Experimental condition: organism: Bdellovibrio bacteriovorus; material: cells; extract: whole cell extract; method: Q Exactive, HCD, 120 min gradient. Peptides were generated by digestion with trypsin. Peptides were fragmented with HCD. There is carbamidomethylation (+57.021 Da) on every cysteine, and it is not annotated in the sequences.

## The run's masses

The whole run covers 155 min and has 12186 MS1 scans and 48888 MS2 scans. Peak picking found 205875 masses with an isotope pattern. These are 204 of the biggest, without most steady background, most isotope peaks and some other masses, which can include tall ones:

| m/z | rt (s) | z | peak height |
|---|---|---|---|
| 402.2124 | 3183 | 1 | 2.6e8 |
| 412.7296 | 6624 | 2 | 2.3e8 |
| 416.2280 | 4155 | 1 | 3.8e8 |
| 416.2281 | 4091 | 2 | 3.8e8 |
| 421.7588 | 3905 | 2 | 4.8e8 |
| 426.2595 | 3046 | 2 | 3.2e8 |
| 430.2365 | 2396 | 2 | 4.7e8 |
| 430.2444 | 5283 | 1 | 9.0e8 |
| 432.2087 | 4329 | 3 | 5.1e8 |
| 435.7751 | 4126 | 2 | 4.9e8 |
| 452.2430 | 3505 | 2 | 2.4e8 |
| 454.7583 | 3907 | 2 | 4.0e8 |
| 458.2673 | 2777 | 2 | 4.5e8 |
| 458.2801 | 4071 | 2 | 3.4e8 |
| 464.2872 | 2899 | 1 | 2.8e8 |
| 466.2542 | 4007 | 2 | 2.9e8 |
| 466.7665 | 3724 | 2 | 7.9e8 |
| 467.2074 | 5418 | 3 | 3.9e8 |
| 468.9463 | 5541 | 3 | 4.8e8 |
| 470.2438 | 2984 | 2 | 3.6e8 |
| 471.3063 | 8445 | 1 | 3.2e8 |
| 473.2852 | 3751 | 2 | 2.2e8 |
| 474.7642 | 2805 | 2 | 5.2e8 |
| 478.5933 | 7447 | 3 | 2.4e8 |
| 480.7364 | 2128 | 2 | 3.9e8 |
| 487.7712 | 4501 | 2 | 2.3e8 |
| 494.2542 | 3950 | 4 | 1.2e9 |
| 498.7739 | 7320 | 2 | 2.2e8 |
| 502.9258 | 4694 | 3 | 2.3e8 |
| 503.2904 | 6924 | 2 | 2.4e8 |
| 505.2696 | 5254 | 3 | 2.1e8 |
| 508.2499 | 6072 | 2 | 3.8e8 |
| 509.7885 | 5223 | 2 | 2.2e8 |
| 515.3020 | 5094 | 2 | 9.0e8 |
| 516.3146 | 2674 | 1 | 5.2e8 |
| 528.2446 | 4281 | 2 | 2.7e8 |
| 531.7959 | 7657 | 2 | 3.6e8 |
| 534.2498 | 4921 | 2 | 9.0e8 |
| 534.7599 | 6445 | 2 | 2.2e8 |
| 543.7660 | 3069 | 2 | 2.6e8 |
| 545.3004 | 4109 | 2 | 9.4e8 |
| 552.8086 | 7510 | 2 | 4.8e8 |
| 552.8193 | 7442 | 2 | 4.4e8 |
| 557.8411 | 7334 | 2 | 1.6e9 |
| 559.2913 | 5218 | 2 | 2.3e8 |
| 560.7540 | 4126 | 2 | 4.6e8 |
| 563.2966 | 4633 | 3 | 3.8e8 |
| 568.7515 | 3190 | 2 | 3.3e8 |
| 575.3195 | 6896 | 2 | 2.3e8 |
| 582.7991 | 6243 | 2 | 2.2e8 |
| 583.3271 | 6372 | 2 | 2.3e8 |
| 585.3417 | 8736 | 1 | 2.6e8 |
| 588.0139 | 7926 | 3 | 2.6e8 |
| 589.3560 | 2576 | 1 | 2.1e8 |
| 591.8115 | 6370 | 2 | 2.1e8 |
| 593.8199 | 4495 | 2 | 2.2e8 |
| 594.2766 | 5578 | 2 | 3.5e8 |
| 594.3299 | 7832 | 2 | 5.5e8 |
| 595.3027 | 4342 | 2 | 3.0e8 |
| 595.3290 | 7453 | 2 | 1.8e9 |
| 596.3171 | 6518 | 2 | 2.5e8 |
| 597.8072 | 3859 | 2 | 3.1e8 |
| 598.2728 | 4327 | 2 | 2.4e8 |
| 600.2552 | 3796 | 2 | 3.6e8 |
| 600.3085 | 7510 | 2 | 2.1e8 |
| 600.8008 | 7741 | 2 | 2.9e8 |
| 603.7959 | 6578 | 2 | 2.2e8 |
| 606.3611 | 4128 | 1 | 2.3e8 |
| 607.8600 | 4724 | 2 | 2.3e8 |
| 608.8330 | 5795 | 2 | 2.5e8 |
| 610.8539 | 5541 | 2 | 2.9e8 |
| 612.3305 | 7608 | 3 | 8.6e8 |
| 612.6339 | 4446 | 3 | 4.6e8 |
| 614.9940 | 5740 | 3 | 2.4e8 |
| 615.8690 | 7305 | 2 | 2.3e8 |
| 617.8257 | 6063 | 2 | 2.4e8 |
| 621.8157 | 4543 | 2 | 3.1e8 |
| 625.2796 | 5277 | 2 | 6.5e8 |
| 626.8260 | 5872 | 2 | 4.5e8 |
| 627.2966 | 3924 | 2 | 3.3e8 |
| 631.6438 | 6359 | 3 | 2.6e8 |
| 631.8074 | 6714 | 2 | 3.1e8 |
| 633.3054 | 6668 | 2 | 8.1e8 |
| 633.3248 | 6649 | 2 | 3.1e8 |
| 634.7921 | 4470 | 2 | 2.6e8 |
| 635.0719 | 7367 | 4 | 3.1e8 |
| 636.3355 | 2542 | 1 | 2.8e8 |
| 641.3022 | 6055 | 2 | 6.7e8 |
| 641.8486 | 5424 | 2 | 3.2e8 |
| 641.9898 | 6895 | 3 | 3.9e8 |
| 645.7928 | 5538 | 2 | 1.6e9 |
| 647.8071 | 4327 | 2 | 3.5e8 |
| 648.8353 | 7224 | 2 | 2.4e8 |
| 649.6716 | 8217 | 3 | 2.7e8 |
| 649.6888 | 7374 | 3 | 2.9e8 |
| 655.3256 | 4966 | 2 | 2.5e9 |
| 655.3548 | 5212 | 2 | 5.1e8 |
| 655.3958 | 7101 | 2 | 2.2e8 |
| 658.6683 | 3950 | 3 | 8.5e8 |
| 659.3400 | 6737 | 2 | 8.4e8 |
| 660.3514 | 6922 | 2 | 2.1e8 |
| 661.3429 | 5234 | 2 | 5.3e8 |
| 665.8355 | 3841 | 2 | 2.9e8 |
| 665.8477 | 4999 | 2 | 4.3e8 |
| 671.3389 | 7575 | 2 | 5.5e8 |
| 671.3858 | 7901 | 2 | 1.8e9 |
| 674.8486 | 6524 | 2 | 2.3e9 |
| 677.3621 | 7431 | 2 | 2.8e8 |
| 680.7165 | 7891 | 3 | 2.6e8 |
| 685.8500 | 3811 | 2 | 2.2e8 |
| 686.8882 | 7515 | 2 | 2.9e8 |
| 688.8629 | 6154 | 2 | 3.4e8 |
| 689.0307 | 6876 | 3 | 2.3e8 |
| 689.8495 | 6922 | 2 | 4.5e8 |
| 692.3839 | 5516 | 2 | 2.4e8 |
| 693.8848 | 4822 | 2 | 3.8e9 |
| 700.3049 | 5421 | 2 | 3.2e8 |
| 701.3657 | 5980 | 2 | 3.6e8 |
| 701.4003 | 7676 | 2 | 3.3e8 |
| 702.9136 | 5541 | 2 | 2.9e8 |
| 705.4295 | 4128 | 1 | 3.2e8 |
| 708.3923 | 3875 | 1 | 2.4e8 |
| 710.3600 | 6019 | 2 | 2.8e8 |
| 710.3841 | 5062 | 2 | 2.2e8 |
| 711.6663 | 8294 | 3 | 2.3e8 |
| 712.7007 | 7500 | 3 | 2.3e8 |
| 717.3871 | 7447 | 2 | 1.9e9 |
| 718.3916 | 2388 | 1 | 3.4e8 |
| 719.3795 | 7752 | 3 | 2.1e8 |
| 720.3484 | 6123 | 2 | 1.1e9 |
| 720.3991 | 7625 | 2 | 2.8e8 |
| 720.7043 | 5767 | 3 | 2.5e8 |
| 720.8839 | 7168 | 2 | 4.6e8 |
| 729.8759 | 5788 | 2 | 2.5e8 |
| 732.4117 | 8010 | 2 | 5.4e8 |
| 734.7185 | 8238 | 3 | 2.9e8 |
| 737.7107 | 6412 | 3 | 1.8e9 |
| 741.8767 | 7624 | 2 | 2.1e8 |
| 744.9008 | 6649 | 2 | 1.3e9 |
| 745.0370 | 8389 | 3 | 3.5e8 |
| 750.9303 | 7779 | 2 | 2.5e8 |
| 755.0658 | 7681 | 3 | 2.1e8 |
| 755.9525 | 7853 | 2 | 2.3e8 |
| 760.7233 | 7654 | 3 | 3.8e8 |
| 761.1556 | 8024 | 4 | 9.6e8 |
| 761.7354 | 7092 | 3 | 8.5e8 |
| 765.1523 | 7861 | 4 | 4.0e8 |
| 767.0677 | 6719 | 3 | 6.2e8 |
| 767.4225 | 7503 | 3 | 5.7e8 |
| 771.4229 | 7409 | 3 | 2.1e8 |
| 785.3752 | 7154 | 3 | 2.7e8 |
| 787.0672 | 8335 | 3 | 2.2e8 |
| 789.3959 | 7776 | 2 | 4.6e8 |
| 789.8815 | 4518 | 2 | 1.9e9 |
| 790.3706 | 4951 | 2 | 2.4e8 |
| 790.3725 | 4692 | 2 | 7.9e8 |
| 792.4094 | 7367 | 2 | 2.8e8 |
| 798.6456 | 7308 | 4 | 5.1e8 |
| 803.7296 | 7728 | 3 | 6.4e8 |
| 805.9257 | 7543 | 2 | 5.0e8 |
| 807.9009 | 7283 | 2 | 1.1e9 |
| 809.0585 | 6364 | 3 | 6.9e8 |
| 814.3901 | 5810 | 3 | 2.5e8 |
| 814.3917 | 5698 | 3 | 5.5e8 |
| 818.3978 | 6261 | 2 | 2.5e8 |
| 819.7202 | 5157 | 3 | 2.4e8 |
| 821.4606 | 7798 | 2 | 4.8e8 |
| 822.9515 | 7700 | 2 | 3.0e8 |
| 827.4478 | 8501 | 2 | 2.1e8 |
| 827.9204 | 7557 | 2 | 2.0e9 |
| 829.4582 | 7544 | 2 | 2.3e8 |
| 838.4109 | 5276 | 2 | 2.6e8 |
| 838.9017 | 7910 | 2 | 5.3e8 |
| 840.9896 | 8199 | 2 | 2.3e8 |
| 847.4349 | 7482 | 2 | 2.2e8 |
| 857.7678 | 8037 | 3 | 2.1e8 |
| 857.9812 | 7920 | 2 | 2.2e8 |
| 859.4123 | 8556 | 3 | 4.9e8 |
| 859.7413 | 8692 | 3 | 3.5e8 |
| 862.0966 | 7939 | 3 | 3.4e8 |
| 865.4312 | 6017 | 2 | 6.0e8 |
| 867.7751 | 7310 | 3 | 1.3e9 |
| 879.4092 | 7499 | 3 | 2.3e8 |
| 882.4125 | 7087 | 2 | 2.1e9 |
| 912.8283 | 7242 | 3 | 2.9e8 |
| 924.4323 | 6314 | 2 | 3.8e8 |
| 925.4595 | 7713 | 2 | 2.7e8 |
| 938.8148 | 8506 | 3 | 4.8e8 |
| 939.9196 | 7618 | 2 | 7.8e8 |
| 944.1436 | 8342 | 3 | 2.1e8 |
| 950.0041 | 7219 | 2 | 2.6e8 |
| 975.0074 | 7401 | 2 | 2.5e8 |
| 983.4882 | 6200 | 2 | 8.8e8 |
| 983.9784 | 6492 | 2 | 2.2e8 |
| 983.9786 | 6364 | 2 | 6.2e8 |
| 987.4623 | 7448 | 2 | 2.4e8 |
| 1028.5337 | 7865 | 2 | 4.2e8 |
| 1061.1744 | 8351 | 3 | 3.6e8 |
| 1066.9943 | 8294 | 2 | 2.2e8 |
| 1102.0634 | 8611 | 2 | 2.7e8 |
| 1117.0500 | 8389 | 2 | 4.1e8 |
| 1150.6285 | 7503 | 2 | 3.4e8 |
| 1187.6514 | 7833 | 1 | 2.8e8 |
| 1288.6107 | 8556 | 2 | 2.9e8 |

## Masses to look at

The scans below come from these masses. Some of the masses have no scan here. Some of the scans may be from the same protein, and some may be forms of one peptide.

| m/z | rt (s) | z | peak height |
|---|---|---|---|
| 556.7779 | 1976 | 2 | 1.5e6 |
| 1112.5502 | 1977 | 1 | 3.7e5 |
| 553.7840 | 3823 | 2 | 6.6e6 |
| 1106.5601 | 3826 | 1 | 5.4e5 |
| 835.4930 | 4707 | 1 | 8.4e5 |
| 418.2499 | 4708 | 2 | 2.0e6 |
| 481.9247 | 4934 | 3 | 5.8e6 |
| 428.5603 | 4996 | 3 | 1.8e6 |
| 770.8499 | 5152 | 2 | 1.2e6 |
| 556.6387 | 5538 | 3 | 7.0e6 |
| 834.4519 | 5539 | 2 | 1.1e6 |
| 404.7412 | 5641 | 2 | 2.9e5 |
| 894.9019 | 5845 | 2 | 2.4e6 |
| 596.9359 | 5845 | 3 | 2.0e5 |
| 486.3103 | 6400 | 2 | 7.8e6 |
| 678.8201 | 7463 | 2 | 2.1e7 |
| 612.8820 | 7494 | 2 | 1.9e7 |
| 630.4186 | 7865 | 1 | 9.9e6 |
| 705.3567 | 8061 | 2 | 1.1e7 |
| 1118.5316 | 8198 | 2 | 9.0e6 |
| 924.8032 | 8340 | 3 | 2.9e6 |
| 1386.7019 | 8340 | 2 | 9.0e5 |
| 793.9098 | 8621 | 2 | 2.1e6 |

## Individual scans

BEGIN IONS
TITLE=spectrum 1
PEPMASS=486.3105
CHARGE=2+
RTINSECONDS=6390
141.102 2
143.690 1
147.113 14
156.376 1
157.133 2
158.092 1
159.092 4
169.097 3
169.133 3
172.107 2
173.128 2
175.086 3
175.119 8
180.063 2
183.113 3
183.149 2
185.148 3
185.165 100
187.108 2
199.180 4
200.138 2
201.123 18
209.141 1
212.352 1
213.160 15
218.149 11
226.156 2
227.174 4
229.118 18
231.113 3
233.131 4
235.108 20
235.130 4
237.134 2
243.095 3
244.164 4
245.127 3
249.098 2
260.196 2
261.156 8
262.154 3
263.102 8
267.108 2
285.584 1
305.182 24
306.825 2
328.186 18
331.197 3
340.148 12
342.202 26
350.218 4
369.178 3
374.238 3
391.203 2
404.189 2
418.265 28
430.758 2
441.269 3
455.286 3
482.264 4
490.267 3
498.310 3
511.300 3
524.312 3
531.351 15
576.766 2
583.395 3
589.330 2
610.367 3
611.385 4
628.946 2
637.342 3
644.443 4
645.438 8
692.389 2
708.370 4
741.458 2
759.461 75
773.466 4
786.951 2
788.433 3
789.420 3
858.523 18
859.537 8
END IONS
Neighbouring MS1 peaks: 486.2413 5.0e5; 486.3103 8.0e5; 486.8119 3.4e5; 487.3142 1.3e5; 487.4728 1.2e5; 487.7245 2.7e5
Matches:
#1 LVDLILSAK	confident, 99%
Protein: Uncharacterized protein (Bd2680, Q6MJT8)
Assigned peaks: y1 at 147.11, y2 at 218.15, y3 at 305.18, y4 at 418.27, y5 at 531.35, y7 at 759.46, y8 at 858.52, b2 at 213.16, b3 at 328.19, b4 at 441.27, y2-H2O at 200.14, y2-NH3 at 201.12, a2 at 185.17, internal LI-CO at 199.18, internal LI at 227.17, internal DL at 229.12, internal DLI at 342.20, internal DLIL at 455.29

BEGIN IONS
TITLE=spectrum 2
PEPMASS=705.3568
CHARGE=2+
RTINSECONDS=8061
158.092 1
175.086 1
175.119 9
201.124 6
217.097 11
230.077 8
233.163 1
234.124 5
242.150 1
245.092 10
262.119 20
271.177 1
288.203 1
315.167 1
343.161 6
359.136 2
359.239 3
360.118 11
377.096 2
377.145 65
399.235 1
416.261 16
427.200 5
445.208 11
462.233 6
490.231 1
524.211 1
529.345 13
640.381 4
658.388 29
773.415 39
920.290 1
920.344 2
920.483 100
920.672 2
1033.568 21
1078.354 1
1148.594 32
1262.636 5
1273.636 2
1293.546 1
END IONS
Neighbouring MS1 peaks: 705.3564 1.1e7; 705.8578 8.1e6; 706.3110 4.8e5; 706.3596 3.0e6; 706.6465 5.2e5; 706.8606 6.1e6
Matches:
#1 FNDIFDELGALR	confident, 99%
Protein: Uncharacterized protein (Bd2680, Q6MJT8)
Assigned peaks: y1 at 175.12, y2 at 288.20, y3 at 359.24, y4 at 416.26, y5 at 529.35, y6 at 658.39, y7 at 773.42, y8 at 920.48, y9 at 1033.57, y10 at 1148.59, y11 at 1262.64, b2 at 262.12, b3 at 377.15, b4 at 490.23, y1-NH3 at 158.09, y2-NH3 at 271.18, y4-NH3 at 399.24, y6-H2O at 640.38, b2-NH3 at 245.09, b3-H2O at 359.14, b3-NH3 at 360.12, a2 at 234.12, a4 at 462.23, internal ND at 230.08, internal LGA at 242.15, internal NDI at 343.16

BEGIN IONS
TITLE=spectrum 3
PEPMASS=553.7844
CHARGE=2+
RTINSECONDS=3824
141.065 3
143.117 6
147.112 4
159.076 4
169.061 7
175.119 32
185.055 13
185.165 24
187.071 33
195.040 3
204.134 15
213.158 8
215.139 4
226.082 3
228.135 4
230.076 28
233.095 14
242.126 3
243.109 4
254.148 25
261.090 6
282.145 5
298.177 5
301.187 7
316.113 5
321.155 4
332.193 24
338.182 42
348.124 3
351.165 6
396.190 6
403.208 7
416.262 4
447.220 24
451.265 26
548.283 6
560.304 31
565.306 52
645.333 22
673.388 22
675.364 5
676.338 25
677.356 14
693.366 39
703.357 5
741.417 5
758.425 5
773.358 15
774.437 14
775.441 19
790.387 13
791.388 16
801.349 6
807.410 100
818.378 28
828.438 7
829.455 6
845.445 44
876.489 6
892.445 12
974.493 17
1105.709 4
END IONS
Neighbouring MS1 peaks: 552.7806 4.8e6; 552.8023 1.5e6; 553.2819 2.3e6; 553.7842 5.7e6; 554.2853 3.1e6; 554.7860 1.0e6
Matches:
#1 EGINQNLYR	confident, 99%
Protein: Uncharacterized protein (Bd2680, Q6MJT8)
Assigned peaks: y1 at 175.12, y2 at 338.18, y3 at 451.27, y4 at 565.31, y5 at 693.37, y6 at 807.41, b2 at 187.07, y2-NH3 at 321.16, y4-NH3 at 548.28, y5-NH3 at 676.34, y6-NH3 at 790.39, b2-H2O at 169.06, b3-H2O at 282.15, b4-H2O at 396.19, a2 at 159.08, internal IN at 228.14, internal NQ at 243.11

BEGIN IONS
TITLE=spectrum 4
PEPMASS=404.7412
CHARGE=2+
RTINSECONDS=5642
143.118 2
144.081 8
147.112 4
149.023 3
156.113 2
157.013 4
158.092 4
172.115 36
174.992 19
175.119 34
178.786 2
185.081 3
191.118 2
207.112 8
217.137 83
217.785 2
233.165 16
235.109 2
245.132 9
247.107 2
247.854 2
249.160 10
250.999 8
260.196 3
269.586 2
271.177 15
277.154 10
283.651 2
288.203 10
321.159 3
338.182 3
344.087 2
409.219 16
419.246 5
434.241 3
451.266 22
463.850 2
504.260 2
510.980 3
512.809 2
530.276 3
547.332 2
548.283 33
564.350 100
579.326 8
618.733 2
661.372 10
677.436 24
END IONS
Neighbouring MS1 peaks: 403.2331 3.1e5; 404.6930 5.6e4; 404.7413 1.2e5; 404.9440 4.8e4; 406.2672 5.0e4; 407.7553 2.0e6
Matches: none found

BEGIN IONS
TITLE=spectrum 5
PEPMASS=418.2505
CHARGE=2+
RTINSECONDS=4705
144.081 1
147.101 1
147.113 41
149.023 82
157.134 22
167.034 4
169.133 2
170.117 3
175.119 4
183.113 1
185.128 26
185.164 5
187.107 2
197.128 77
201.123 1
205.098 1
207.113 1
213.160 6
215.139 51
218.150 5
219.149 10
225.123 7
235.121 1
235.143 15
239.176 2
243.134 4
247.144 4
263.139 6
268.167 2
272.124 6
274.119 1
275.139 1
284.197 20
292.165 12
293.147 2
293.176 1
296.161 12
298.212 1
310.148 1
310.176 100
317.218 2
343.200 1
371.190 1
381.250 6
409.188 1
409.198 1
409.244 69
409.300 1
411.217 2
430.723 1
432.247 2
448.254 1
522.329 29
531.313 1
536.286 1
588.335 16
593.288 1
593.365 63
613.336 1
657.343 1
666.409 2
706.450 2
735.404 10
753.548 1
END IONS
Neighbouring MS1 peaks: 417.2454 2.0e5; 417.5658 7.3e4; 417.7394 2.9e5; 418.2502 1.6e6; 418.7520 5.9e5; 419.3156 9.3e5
Matches:
#1 EIALVYK	confident, 99%
Protein: Uncharacterized protein (Bd2680, Q6MJT8)
Assigned peaks: y1 at 147.11, y2 at 310.18, y3 at 409.24, y4 at 522.33, y5 at 593.37, y6 at 706.45, b2 at 243.13, y2-H2O at 292.17, y2-NH3 at 293.15, b2-H2O at 225.12, b3-H2O at 296.16, a2 at 215.14, internal IA-CO at 157.13, internal IA at 185.13, internal LV-CO at 185.16, internal LV at 213.16, internal VY-CO at 235.14, internal VY at 263.14, internal ALV at 284.20, internal IAL at 298.21
Probably co-isolated: VFGVDVAK, charge 2, m/z 417.74; its peaks: y2 at 218.15, b2 at 247.14, y3 at 317.22, y4 at 432.25, y5 at 531.31, y6 at 588.34, y7 at 735.40

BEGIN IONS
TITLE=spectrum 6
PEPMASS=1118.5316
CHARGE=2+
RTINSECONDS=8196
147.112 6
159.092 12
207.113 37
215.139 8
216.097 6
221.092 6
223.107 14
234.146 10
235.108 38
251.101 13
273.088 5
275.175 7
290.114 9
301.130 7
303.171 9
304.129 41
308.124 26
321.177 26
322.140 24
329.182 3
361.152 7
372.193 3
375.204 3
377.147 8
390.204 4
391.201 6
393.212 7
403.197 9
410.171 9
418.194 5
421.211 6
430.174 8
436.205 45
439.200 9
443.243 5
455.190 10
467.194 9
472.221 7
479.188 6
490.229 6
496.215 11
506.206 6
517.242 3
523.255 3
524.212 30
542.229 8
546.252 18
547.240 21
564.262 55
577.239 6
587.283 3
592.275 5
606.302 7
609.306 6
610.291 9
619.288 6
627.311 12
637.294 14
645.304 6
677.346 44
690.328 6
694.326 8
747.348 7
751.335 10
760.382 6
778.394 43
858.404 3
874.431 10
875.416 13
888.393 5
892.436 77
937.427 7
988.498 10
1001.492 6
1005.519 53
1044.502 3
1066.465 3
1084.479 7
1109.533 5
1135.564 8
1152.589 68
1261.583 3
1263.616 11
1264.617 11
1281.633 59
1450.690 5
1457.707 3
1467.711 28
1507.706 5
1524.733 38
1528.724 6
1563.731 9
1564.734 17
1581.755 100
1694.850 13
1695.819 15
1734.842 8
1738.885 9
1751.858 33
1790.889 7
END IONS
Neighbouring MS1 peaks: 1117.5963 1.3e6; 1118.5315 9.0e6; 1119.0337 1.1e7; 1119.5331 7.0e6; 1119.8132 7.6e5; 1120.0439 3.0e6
Matches:
#1 SFSYGLGGWEFLNTLQDSSK	confident, 99%
Protein: Uncharacterized protein (Bd2680, Q6MJT8)
Assigned peaks: y1 at 147.11, y2 at 234.15, y3 at 321.18, y4 at 436.21, y5 at 564.26, y6 at 677.35, y7 at 778.39, y8 at 892.44, y9 at 1005.52, y10 at 1152.59, y11 at 1281.63, y12 at 1467.71, y13 at 1524.73, y14 at 1581.76, y15 at 1694.85, y16 at 1751.86, y18^2+ at 1001.49, b2 at 235.11, b3 at 322.14, b5 at 542.23, b10 at 1084.48, y3-H2O at 303.17, y4-H2O at 418.19, y5-H2O at 546.25, y5-NH3 at 547.24, y7-H2O at 760.38, y8-H2O at 874.43, y8-NH3 at 875.42, y9-NH3 at 988.50, y10-NH3 at 1135.56, y11-H2O at 1263.62, y11-NH3 at 1264.62, y12-NH3 at 1450.69, y13-NH3 at 1507.71, y14-H2O at 1563.73, y14-NH3 at 1564.73, y16-NH3 at 1734.84, b3-H2O at 304.13, b4-H2O at 467.19, b5-H2O at 524.21, b6-H2O at 637.29, b7-H2O at 694.33, b8-H2O at 751.34, b9-H2O at 937.43, b10-H2O at 1066.47, a2 at 207.11, p-H2O^2+ at 1109.53, internal TL at 215.14, internal NT at 216.10, internal YG at 221.09, internal SY-CO at 223.11, internal SY at 251.10, internal SYG-H2O at 290.11, internal GGW at 301.13, internal SYG at 308.12, internal LNT at 329.18, internal EFL-H2O at 372.19, internal FLN at 375.20, internal EFL at 390.20, internal YGLG at 391.20, internal SYGL at 421.21, internal GGWE at 430.17, internal FSYG at 455.19, W immonium at 159.09

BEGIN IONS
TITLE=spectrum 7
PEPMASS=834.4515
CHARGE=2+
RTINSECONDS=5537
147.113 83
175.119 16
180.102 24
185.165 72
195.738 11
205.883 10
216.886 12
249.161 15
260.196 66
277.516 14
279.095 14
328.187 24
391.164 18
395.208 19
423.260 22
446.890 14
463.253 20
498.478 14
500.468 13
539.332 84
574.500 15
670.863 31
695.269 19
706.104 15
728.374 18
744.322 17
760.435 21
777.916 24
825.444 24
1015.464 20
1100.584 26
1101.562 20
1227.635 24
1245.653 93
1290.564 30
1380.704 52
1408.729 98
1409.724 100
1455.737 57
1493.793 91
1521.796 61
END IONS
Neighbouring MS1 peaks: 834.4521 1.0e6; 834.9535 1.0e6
Matches:
#1 IVDYLRPETGTYLK	confident, 99%
Protein: Uncharacterized protein (Bd2680, Q6MJT8)
Assigned peaks: y1 at 147.11, y2 at 260.20, y3 at 423.26, y11^2+ at 670.86, y12 at 1455.74, y12^2+ at 728.37, y13^2+ at 777.92, b3 at 328.19, b6 at 760.44, b11 at 1245.65, b13 at 1521.80, b11-H2O at 1227.64, a2 at 185.17, a13 at 1493.79, p-H2O^2+ at 825.44, internal DY at 279.10

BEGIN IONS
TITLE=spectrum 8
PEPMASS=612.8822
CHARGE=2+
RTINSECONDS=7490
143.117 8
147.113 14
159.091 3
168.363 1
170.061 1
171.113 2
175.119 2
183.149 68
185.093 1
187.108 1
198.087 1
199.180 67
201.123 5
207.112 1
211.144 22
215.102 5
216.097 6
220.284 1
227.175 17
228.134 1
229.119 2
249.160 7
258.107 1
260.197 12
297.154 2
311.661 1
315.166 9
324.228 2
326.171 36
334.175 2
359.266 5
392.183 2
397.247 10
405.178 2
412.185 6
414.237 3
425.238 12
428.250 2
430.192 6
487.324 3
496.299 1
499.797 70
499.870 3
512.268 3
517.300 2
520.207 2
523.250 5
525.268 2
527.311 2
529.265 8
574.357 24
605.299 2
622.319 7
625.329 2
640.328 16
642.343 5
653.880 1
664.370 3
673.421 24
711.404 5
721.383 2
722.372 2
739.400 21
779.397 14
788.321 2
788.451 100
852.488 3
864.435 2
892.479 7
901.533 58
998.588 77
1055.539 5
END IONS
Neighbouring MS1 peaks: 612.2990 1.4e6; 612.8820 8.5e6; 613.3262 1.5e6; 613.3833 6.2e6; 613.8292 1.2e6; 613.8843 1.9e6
Matches:
#1 IIPLDVSQVLK	confident, 99%
Protein: Uncharacterized protein (Bd2680, Q6MJT8)
Assigned peaks: y1 at 147.11, y2 at 260.20, y3 at 359.27, y4 at 487.32, y5 at 574.36, y6 at 673.42, y7 at 788.45, y8 at 901.53, y9 at 998.59, y9^2+ at 499.80, b2 at 227.18, b3 at 324.23, a2 at 199.18, internal IP-CO at 183.15, internal VS at 187.11, internal SQ-H2O at 198.09, internal LD-CO at 201.12, internal IP at 211.14, internal DV at 215.10, internal SQ at 216.10, internal QV at 228.13, internal LD at 229.12, internal VSQ-H2O at 297.15, internal VSQ at 315.17, internal PLD at 326.17, internal VSQV at 414.24, internal PLDV at 425.24, internal SQVL at 428.25, internal DVSQ at 430.19, internal PLDVS at 512.27, internal PLDVSQ at 640.33
Probably co-isolated: AVYLDFADAIK, charge 2, m/z 613.33; its peaks: b2 at 171.11, b3 at 334.18, y5 at 517.30, y6 at 664.37, y7 at 779.40, y8 at 892.48, y9 at 1055.54

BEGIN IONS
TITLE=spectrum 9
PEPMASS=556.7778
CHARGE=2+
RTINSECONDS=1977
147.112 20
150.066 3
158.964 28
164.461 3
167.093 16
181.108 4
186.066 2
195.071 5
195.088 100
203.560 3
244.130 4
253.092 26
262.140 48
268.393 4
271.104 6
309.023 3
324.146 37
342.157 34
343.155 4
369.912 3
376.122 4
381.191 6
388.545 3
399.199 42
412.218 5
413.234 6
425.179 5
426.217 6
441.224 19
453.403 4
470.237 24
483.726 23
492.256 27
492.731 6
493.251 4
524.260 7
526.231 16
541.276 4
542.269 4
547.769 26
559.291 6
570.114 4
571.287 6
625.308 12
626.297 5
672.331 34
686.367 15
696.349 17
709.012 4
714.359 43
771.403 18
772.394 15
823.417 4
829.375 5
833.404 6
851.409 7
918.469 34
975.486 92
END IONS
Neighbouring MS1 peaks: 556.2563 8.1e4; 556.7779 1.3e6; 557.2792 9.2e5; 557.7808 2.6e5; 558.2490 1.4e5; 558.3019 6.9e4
Matches:
#1 HGFVTTAHDK	confident, 99%
Protein: Uncharacterized protein (Bd2680, Q6MJT8)
Assigned peaks: y1 at 147.11, y2 at 262.14, y3 at 399.20, y4 at 470.24, y5 at 571.29, y6 at 672.33, y7 at 771.40, y8 at 918.47, y9 at 975.49, b2 at 195.09, b3 at 342.16, b4 at 441.22, b5 at 542.27, b7 at 714.36, b8 at 851.41, b8^2+ at 426.22, b9^2+ at 483.73, y2-H2O at 244.13, y3-H2O at 381.19, b3-H2O at 324.15, b5-H2O at 524.26, b6-H2O at 625.31, b7-H2O at 696.35, b8-H2O at 833.40, a2 at 167.09, a7 at 686.37, a8 at 823.42, p-H2O^2+ at 547.77, internal HD at 253.09, internal TAHD at 425.18

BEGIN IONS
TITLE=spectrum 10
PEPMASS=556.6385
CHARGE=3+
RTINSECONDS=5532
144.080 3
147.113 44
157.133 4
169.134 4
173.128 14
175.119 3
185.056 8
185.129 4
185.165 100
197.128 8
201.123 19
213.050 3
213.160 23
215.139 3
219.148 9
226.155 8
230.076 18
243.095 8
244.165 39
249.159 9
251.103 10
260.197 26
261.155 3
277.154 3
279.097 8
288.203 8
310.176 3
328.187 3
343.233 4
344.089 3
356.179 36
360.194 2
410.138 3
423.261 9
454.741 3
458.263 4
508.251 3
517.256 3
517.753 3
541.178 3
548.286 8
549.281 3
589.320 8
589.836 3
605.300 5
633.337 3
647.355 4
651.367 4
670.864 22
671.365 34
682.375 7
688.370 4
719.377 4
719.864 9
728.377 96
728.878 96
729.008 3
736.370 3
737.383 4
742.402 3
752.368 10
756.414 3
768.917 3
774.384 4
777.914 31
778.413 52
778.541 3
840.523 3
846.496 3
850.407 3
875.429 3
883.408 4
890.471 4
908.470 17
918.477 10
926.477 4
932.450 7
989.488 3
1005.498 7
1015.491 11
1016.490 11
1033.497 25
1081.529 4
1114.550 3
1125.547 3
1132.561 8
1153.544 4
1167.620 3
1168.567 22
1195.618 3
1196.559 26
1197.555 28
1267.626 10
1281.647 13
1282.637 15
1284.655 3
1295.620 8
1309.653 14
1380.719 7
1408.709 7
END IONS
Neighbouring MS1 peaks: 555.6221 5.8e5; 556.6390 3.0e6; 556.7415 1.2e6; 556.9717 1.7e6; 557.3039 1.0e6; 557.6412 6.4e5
Same neutral mass as scan 7, at another charge and at about the same time. Shared peaks include scan 7's b3, y1, y2, y3, y11^2+, y12^2+ and y13^2+.
Matches:
#1 IVDYLRPETGTYLK	confident, 99%
Protein: Uncharacterized protein (Bd2680, Q6MJT8)
Assigned peaks: y1 at 147.11, y2 at 260.20, y3 at 423.26, y6 at 682.38, y8 at 908.47, y8^2+ at 454.74, y11^2+ at 670.86, y12^2+ at 728.38, y13^2+ at 777.91, b2 at 213.16, b3 at 328.19, b12 at 1408.71, y12-H2O^2+ at 719.38, y12-NH3^2+ at 719.86, b3-H2O at 310.18, a2 at 185.17, a12 at 1380.72, internal DYLR at 548.29, y11^2+ 13C at 671.37, y12^2+ 13C at 728.88, y13^2+ 13C at 778.41
Probably co-isolated: DNMFM[+15.9949]DVPK, charge 2, m/z 556.74; its peaks: b2 at 230.08, y2 at 244.17, y3 at 343.23, y4 at 458.26, y5 at 605.30, y6 at 752.37, y7 at 883.41

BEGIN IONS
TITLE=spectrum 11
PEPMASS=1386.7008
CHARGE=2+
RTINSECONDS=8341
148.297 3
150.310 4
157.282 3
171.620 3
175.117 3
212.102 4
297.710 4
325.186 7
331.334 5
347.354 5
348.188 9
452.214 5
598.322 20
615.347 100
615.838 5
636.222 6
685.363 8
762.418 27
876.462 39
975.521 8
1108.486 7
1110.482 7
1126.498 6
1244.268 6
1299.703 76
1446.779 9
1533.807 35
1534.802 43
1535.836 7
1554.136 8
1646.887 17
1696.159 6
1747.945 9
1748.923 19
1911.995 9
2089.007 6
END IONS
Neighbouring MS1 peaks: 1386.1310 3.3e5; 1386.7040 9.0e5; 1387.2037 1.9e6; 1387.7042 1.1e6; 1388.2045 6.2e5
Matches:
#1 IIGDGENYYTISFPNLVNFPGISNK	fairly confident, 90%
Protein: Uncharacterized protein (Bd2680, Q6MJT8)
Assigned peaks: y3 at 348.19, y6 at 615.35, y7 at 762.42, y8 at 876.46, y9 at 975.52, y12 at 1299.70, y13 at 1446.78, y14 at 1533.81, y15 at 1646.89, y16 at 1747.95, b10 at 1126.50, y6-NH3 at 598.32, b10-H2O at 1108.49, internal PN at 212.10, internal PNL at 325.19, internal PNLVNF at 685.36, y14 13C at 1534.80

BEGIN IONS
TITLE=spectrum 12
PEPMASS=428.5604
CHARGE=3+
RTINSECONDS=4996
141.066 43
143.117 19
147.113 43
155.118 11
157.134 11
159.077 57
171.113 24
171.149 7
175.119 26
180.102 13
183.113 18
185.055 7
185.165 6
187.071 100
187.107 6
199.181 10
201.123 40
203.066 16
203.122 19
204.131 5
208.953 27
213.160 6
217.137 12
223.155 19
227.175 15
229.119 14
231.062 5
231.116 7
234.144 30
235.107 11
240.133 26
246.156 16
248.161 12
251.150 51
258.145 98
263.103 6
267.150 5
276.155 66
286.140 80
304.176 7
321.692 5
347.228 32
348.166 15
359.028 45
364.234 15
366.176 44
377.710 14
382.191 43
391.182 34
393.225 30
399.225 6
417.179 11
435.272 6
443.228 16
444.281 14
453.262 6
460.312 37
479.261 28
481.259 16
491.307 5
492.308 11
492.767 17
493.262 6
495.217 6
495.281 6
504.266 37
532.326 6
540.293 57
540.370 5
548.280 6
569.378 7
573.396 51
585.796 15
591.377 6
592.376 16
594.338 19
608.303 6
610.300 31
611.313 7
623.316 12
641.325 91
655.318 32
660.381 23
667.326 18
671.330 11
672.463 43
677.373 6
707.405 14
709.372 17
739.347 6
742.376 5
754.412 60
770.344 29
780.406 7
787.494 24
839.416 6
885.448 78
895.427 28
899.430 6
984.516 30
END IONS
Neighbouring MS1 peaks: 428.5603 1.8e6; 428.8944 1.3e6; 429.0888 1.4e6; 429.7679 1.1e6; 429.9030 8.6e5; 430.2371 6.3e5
Matches:
#1 LGEVMLHIDEK	confident, 99%
Protein: Uncharacterized protein (Bd2680, Q6MJT8)
Assigned peaks: y1 at 147.11, y2 at 276.16, y3 at 391.18, y4 at 504.27, y5 at 641.33, y6 at 754.41, y6^2+ at 377.71, y7 at 885.45, y7^2+ at 443.23, y8 at 984.52, y8^2+ at 492.77, y10^2+ at 585.80, b2 at 171.11, b4 at 399.23, b7 at 780.41, y2-H2O at 258.15, y5-H2O at 623.32, y9-H2O^2+ at 548.28, a2 at 143.12, internal GEV at 286.14, internal LHI at 364.23, internal HID at 366.18, internal MLH at 382.19, internal GEVM at 417.18, internal LHID at 479.26, internal VMLH at 481.26, internal HIDE at 495.22

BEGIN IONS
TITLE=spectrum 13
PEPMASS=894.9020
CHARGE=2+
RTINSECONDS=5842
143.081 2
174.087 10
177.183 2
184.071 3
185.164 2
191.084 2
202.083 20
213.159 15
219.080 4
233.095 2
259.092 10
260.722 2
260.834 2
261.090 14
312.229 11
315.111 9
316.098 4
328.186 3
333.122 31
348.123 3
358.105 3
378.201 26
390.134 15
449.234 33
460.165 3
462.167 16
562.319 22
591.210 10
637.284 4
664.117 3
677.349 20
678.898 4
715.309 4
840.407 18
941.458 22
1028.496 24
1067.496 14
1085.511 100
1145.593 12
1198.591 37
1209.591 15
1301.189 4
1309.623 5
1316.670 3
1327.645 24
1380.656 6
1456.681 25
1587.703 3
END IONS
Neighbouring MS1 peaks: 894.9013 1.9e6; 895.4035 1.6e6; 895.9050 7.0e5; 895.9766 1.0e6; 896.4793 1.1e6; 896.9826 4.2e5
Matches:
#1 NSMEELGSTYDIASGSK	confident, 99%
Protein: Uncharacterized protein (Bd2680, Q6MJT8)
Assigned peaks: y4 at 378.20, y5 at 449.23, y6 at 562.32, y7 at 677.35, y8 at 840.41, y9 at 941.46, y10 at 1028.50, y11 at 1085.51, y12 at 1198.59, y13 at 1327.65, y14 at 1456.68, y15 at 1587.70, b2 at 202.08, b3 at 333.12, b4 at 462.17, b5 at 591.21, y11-H2O at 1067.50, y13-H2O at 1309.62, b2-H2O at 184.07, b3-H2O at 315.11, b3-NH3 at 316.10, a2 at 174.09, internal SM-CO at 191.08, internal SM at 219.08, internal ME-CO at 233.10, internal EE at 259.09, internal ME at 261.09, internal SME at 348.12, internal MEE at 390.13

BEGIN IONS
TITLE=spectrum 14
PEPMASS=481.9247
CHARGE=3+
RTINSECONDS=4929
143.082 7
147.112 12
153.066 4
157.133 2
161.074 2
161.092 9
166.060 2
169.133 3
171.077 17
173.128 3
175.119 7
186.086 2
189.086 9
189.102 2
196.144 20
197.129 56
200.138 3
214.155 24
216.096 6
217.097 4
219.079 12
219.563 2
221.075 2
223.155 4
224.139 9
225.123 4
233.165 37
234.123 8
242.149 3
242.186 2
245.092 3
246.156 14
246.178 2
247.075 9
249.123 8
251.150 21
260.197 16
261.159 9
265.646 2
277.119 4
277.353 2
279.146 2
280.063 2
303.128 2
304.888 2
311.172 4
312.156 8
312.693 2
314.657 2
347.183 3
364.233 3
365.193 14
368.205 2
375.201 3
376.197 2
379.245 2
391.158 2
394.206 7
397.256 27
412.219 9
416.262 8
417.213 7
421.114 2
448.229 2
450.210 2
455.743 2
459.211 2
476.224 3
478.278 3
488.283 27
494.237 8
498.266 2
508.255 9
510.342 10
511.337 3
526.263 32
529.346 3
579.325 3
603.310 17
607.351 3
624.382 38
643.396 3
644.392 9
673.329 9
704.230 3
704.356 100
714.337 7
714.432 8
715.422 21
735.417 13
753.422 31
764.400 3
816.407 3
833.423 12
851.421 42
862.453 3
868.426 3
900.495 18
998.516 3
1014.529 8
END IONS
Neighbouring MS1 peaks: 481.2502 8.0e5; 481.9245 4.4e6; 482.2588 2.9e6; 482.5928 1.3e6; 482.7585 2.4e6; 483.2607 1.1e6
Matches:
#1 QISTNFENIHLK	confident, 99%
Protein: Uncharacterized protein (Bd2680, Q6MJT8)
Assigned peaks: y1 at 147.11, y2 at 260.20, y3 at 397.26, y4 at 510.34, y5 at 624.38, y5^2+ at 312.69, y6 at 753.42, y7 at 900.50, y8 at 1014.53, b2 at 242.15, y2-H2O at 242.19, y3-H2O at 379.25, y5-NH3 at 607.35, y6-H2O at 735.42, y6-H2O^2+ at 368.21, b2-H2O at 224.14, b2-NH3 at 225.12, b3-H2O at 311.17, b3-NH3 at 312.16, b4-H2O at 412.22, b5-H2O at 526.26, b6-H2O at 673.33, a2 at 214.16, internal STN at 303.13, internal IHL at 364.23, internal NIH at 365.19, internal NFE at 391.16, internal NIHL at 478.28, internal ENIH at 494.24
Probably co-isolated: IFTDLEAR, charge 2, m/z 482.76; its peaks: y1 at 175.12, y2 at 246.16, b2 at 261.16, y4 at 488.28, y5 at 603.31, y6 at 704.36, y7 at 851.42

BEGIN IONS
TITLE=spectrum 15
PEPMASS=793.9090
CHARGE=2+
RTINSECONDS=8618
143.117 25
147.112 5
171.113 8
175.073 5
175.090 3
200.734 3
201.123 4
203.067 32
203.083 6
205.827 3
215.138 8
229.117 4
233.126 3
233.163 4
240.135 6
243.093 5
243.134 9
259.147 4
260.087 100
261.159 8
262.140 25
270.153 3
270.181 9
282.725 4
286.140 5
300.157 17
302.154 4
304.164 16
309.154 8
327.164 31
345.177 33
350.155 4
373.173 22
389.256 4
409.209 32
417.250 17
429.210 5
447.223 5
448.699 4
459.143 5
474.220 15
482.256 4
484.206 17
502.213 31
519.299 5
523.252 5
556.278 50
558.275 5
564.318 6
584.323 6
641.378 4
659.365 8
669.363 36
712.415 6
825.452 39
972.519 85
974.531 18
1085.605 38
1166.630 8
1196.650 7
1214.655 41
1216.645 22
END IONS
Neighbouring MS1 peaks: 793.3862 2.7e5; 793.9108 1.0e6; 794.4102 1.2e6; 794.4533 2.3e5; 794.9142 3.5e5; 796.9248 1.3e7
Matches:
#1 SDGIEIFGVLFFDK	confident, 99%
Protein: Uncharacterized protein (Bd2680, Q6MJT8)
Assigned peaks: y1 at 147.11, y2 at 262.14, y3 at 409.21, y4 at 556.28, y5 at 669.36, y7 at 825.45, y8 at 972.52, y9 at 1085.61, y10 at 1214.66, b2 at 203.07, b3 at 260.09, b4 at 373.17, b5 at 502.21, y10-H2O at 1196.65, b5-H2O at 484.21, a2 at 175.07, a4 at 345.18, a5 at 474.22, internal GI-CO at 143.12, internal GI at 171.11, internal IE-CO at 215.14, internal IF-CO at 233.16, internal IE at 243.13, internal IF at 261.16, internal GVL at 270.18, internal DGI at 286.14, internal GIE at 300.16, internal FGV at 304.16, internal IFGV at 417.25, internal EIFG at 447.22

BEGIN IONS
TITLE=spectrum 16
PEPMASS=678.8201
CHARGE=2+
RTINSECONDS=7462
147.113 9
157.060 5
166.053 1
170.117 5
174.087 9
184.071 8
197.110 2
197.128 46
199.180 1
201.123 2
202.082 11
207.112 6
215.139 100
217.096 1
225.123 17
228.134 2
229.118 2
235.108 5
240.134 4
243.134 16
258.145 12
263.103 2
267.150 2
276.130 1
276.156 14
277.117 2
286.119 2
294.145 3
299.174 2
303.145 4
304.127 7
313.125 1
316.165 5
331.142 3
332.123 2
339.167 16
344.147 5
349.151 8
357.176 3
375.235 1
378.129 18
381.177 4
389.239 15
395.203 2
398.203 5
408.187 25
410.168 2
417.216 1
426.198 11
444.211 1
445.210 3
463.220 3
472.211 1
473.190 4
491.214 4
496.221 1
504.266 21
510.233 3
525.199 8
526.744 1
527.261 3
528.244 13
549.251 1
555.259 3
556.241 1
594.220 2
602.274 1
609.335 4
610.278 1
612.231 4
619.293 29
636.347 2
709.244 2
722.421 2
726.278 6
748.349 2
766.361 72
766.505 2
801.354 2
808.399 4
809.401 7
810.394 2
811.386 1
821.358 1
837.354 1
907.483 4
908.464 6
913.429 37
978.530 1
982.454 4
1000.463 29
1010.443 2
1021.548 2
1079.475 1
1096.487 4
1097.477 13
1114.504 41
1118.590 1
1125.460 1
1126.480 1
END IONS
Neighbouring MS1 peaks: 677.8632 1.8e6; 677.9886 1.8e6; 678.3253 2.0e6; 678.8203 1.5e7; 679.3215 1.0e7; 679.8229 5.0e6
Matches:
#1 EINSFFDDLEK	confident, 99%
Protein: Uncharacterized protein (Bd2680, Q6MJT8)
Assigned peaks: y1 at 147.11, y2 at 276.16, y3 at 389.24, y4 at 504.27, y5 at 619.29, y6 at 766.36, y7 at 913.43, y8 at 1000.46, y9 at 1114.50, b2 at 243.13, b3 at 357.18, b4 at 444.21, y2-H2O at 258.15, y6-H2O at 748.35, y8-H2O at 982.45, y9-H2O at 1096.49, y9-NH3 at 1097.48, b2-H2O at 225.12, b3-H2O at 339.17, b4-H2O at 426.20, a2 at 215.14, internal NS-CO at 174.09, internal NS-H2O at 184.07, internal DL-CO at 201.12, internal NS at 202.08, internal SF-CO at 207.11, internal SF-H2O at 217.10, internal IN at 228.13, internal DL at 229.12, internal SF at 235.11, internal FD at 263.10, internal NSF-H2O at 331.14, internal DDL at 344.15, internal NSF at 349.15, internal FDD at 378.13, internal FFD at 410.17, internal DDLE at 473.19, internal FDDL at 491.21, internal NSFF at 496.22, internal FFDD at 525.20

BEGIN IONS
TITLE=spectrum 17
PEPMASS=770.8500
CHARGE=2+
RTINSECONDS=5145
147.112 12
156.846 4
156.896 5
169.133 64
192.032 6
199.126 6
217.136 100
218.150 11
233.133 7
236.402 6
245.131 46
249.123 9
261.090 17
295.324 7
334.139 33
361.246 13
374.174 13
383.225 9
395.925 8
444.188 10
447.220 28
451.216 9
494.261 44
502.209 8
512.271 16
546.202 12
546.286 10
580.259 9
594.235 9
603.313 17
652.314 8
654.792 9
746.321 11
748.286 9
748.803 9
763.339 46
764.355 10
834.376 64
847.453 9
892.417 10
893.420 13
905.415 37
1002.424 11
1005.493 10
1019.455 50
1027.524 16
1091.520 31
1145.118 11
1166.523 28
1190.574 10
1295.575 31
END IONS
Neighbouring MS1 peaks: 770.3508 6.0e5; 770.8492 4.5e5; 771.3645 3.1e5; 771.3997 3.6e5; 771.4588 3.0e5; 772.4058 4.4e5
Matches:
#1 IMEFNAACGVNDAK at M+1	confident, 99%
Protein: Uncharacterized protein (Bd2680, Q6MJT8)
Assigned peaks: y1 at 147.11, y2 at 218.15, y4 at 447.22, y5 at 546.29, y6 at 603.31, y7 at 763.34, y8 at 834.38, y9 at 905.42, y10 at 1019.46, y11 at 1166.52, y12 at 1295.58, b2 at 245.13, b3 at 374.17, y10-NH3 at 1002.42, a2 at 217.14, internal ME at 261.09

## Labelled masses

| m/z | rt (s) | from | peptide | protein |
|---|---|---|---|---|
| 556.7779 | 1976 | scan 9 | HGFVTTAHDK | Uncharacterized protein (Q6MJT8) |
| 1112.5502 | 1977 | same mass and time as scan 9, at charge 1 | HGFVTTAHDK | Uncharacterized protein (Q6MJT8) |
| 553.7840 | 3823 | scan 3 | EGINQNLYR | Uncharacterized protein (Q6MJT8) |
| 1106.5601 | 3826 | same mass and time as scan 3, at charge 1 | EGINQNLYR | Uncharacterized protein (Q6MJT8) |
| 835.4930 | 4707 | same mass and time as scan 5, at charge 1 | EIALVYK | Uncharacterized protein (Q6MJT8) |
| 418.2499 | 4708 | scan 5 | EIALVYK | Uncharacterized protein (Q6MJT8) |
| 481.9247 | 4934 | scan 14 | QISTNFENIHLK | Uncharacterized protein (Q6MJT8) |
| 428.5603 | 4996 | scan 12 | LGEVMLHIDEK | Uncharacterized protein (Q6MJT8) |
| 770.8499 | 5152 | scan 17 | IMEFNAACGVNDAK at M+1 | Uncharacterized protein (Q6MJT8) |
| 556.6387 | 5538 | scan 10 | IVDYLRPETGTYLK | Uncharacterized protein (Q6MJT8) |
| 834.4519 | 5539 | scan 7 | IVDYLRPETGTYLK | Uncharacterized protein (Q6MJT8) |
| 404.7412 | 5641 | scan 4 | unknown | - |
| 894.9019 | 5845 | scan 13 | NSMEELGSTYDIASGSK | Uncharacterized protein (Q6MJT8) |
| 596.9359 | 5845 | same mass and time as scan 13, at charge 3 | NSMEELGSTYDIASGSK | Uncharacterized protein (Q6MJT8) |
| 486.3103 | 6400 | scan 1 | LVDLILSAK | Uncharacterized protein (Q6MJT8) |
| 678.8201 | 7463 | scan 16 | EINSFFDDLEK | Uncharacterized protein (Q6MJT8) |
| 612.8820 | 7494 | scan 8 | IIPLDVSQVLK | Uncharacterized protein (Q6MJT8) |
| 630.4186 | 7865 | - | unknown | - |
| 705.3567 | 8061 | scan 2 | FNDIFDELGALR | Uncharacterized protein (Q6MJT8) |
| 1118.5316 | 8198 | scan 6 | SFSYGLGGWEFLNTLQDSSK | Uncharacterized protein (Q6MJT8) |
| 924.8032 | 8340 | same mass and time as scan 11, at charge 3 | IIGDGENYYTISFPNLVNFPGISNK | Uncharacterized protein (Q6MJT8) |
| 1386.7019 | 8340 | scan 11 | IIGDGENYYTISFPNLVNFPGISNK | Uncharacterized protein (Q6MJT8) |
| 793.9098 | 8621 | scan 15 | SDGIEIFGVLFFDK | Uncharacterized protein (Q6MJT8) |

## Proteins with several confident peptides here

- Scans 1, 2, 3, 5, 6, 7, 8, 9, 10, 11, 12, 13, 14, 15, 16 and 17: 15 peptides of Uncharacterized protein (Bd2680, Q6MJT8). These scans cover residues 999-1023, 1038-1048, 1051-1057, 1093-1101, 1114-1124, 1154-1187, 1274-1282, 1341-1357, 1363-1373, 1398-1409, 1438-1449, 1455-1482 and 1502-1511 of its 1572 residues.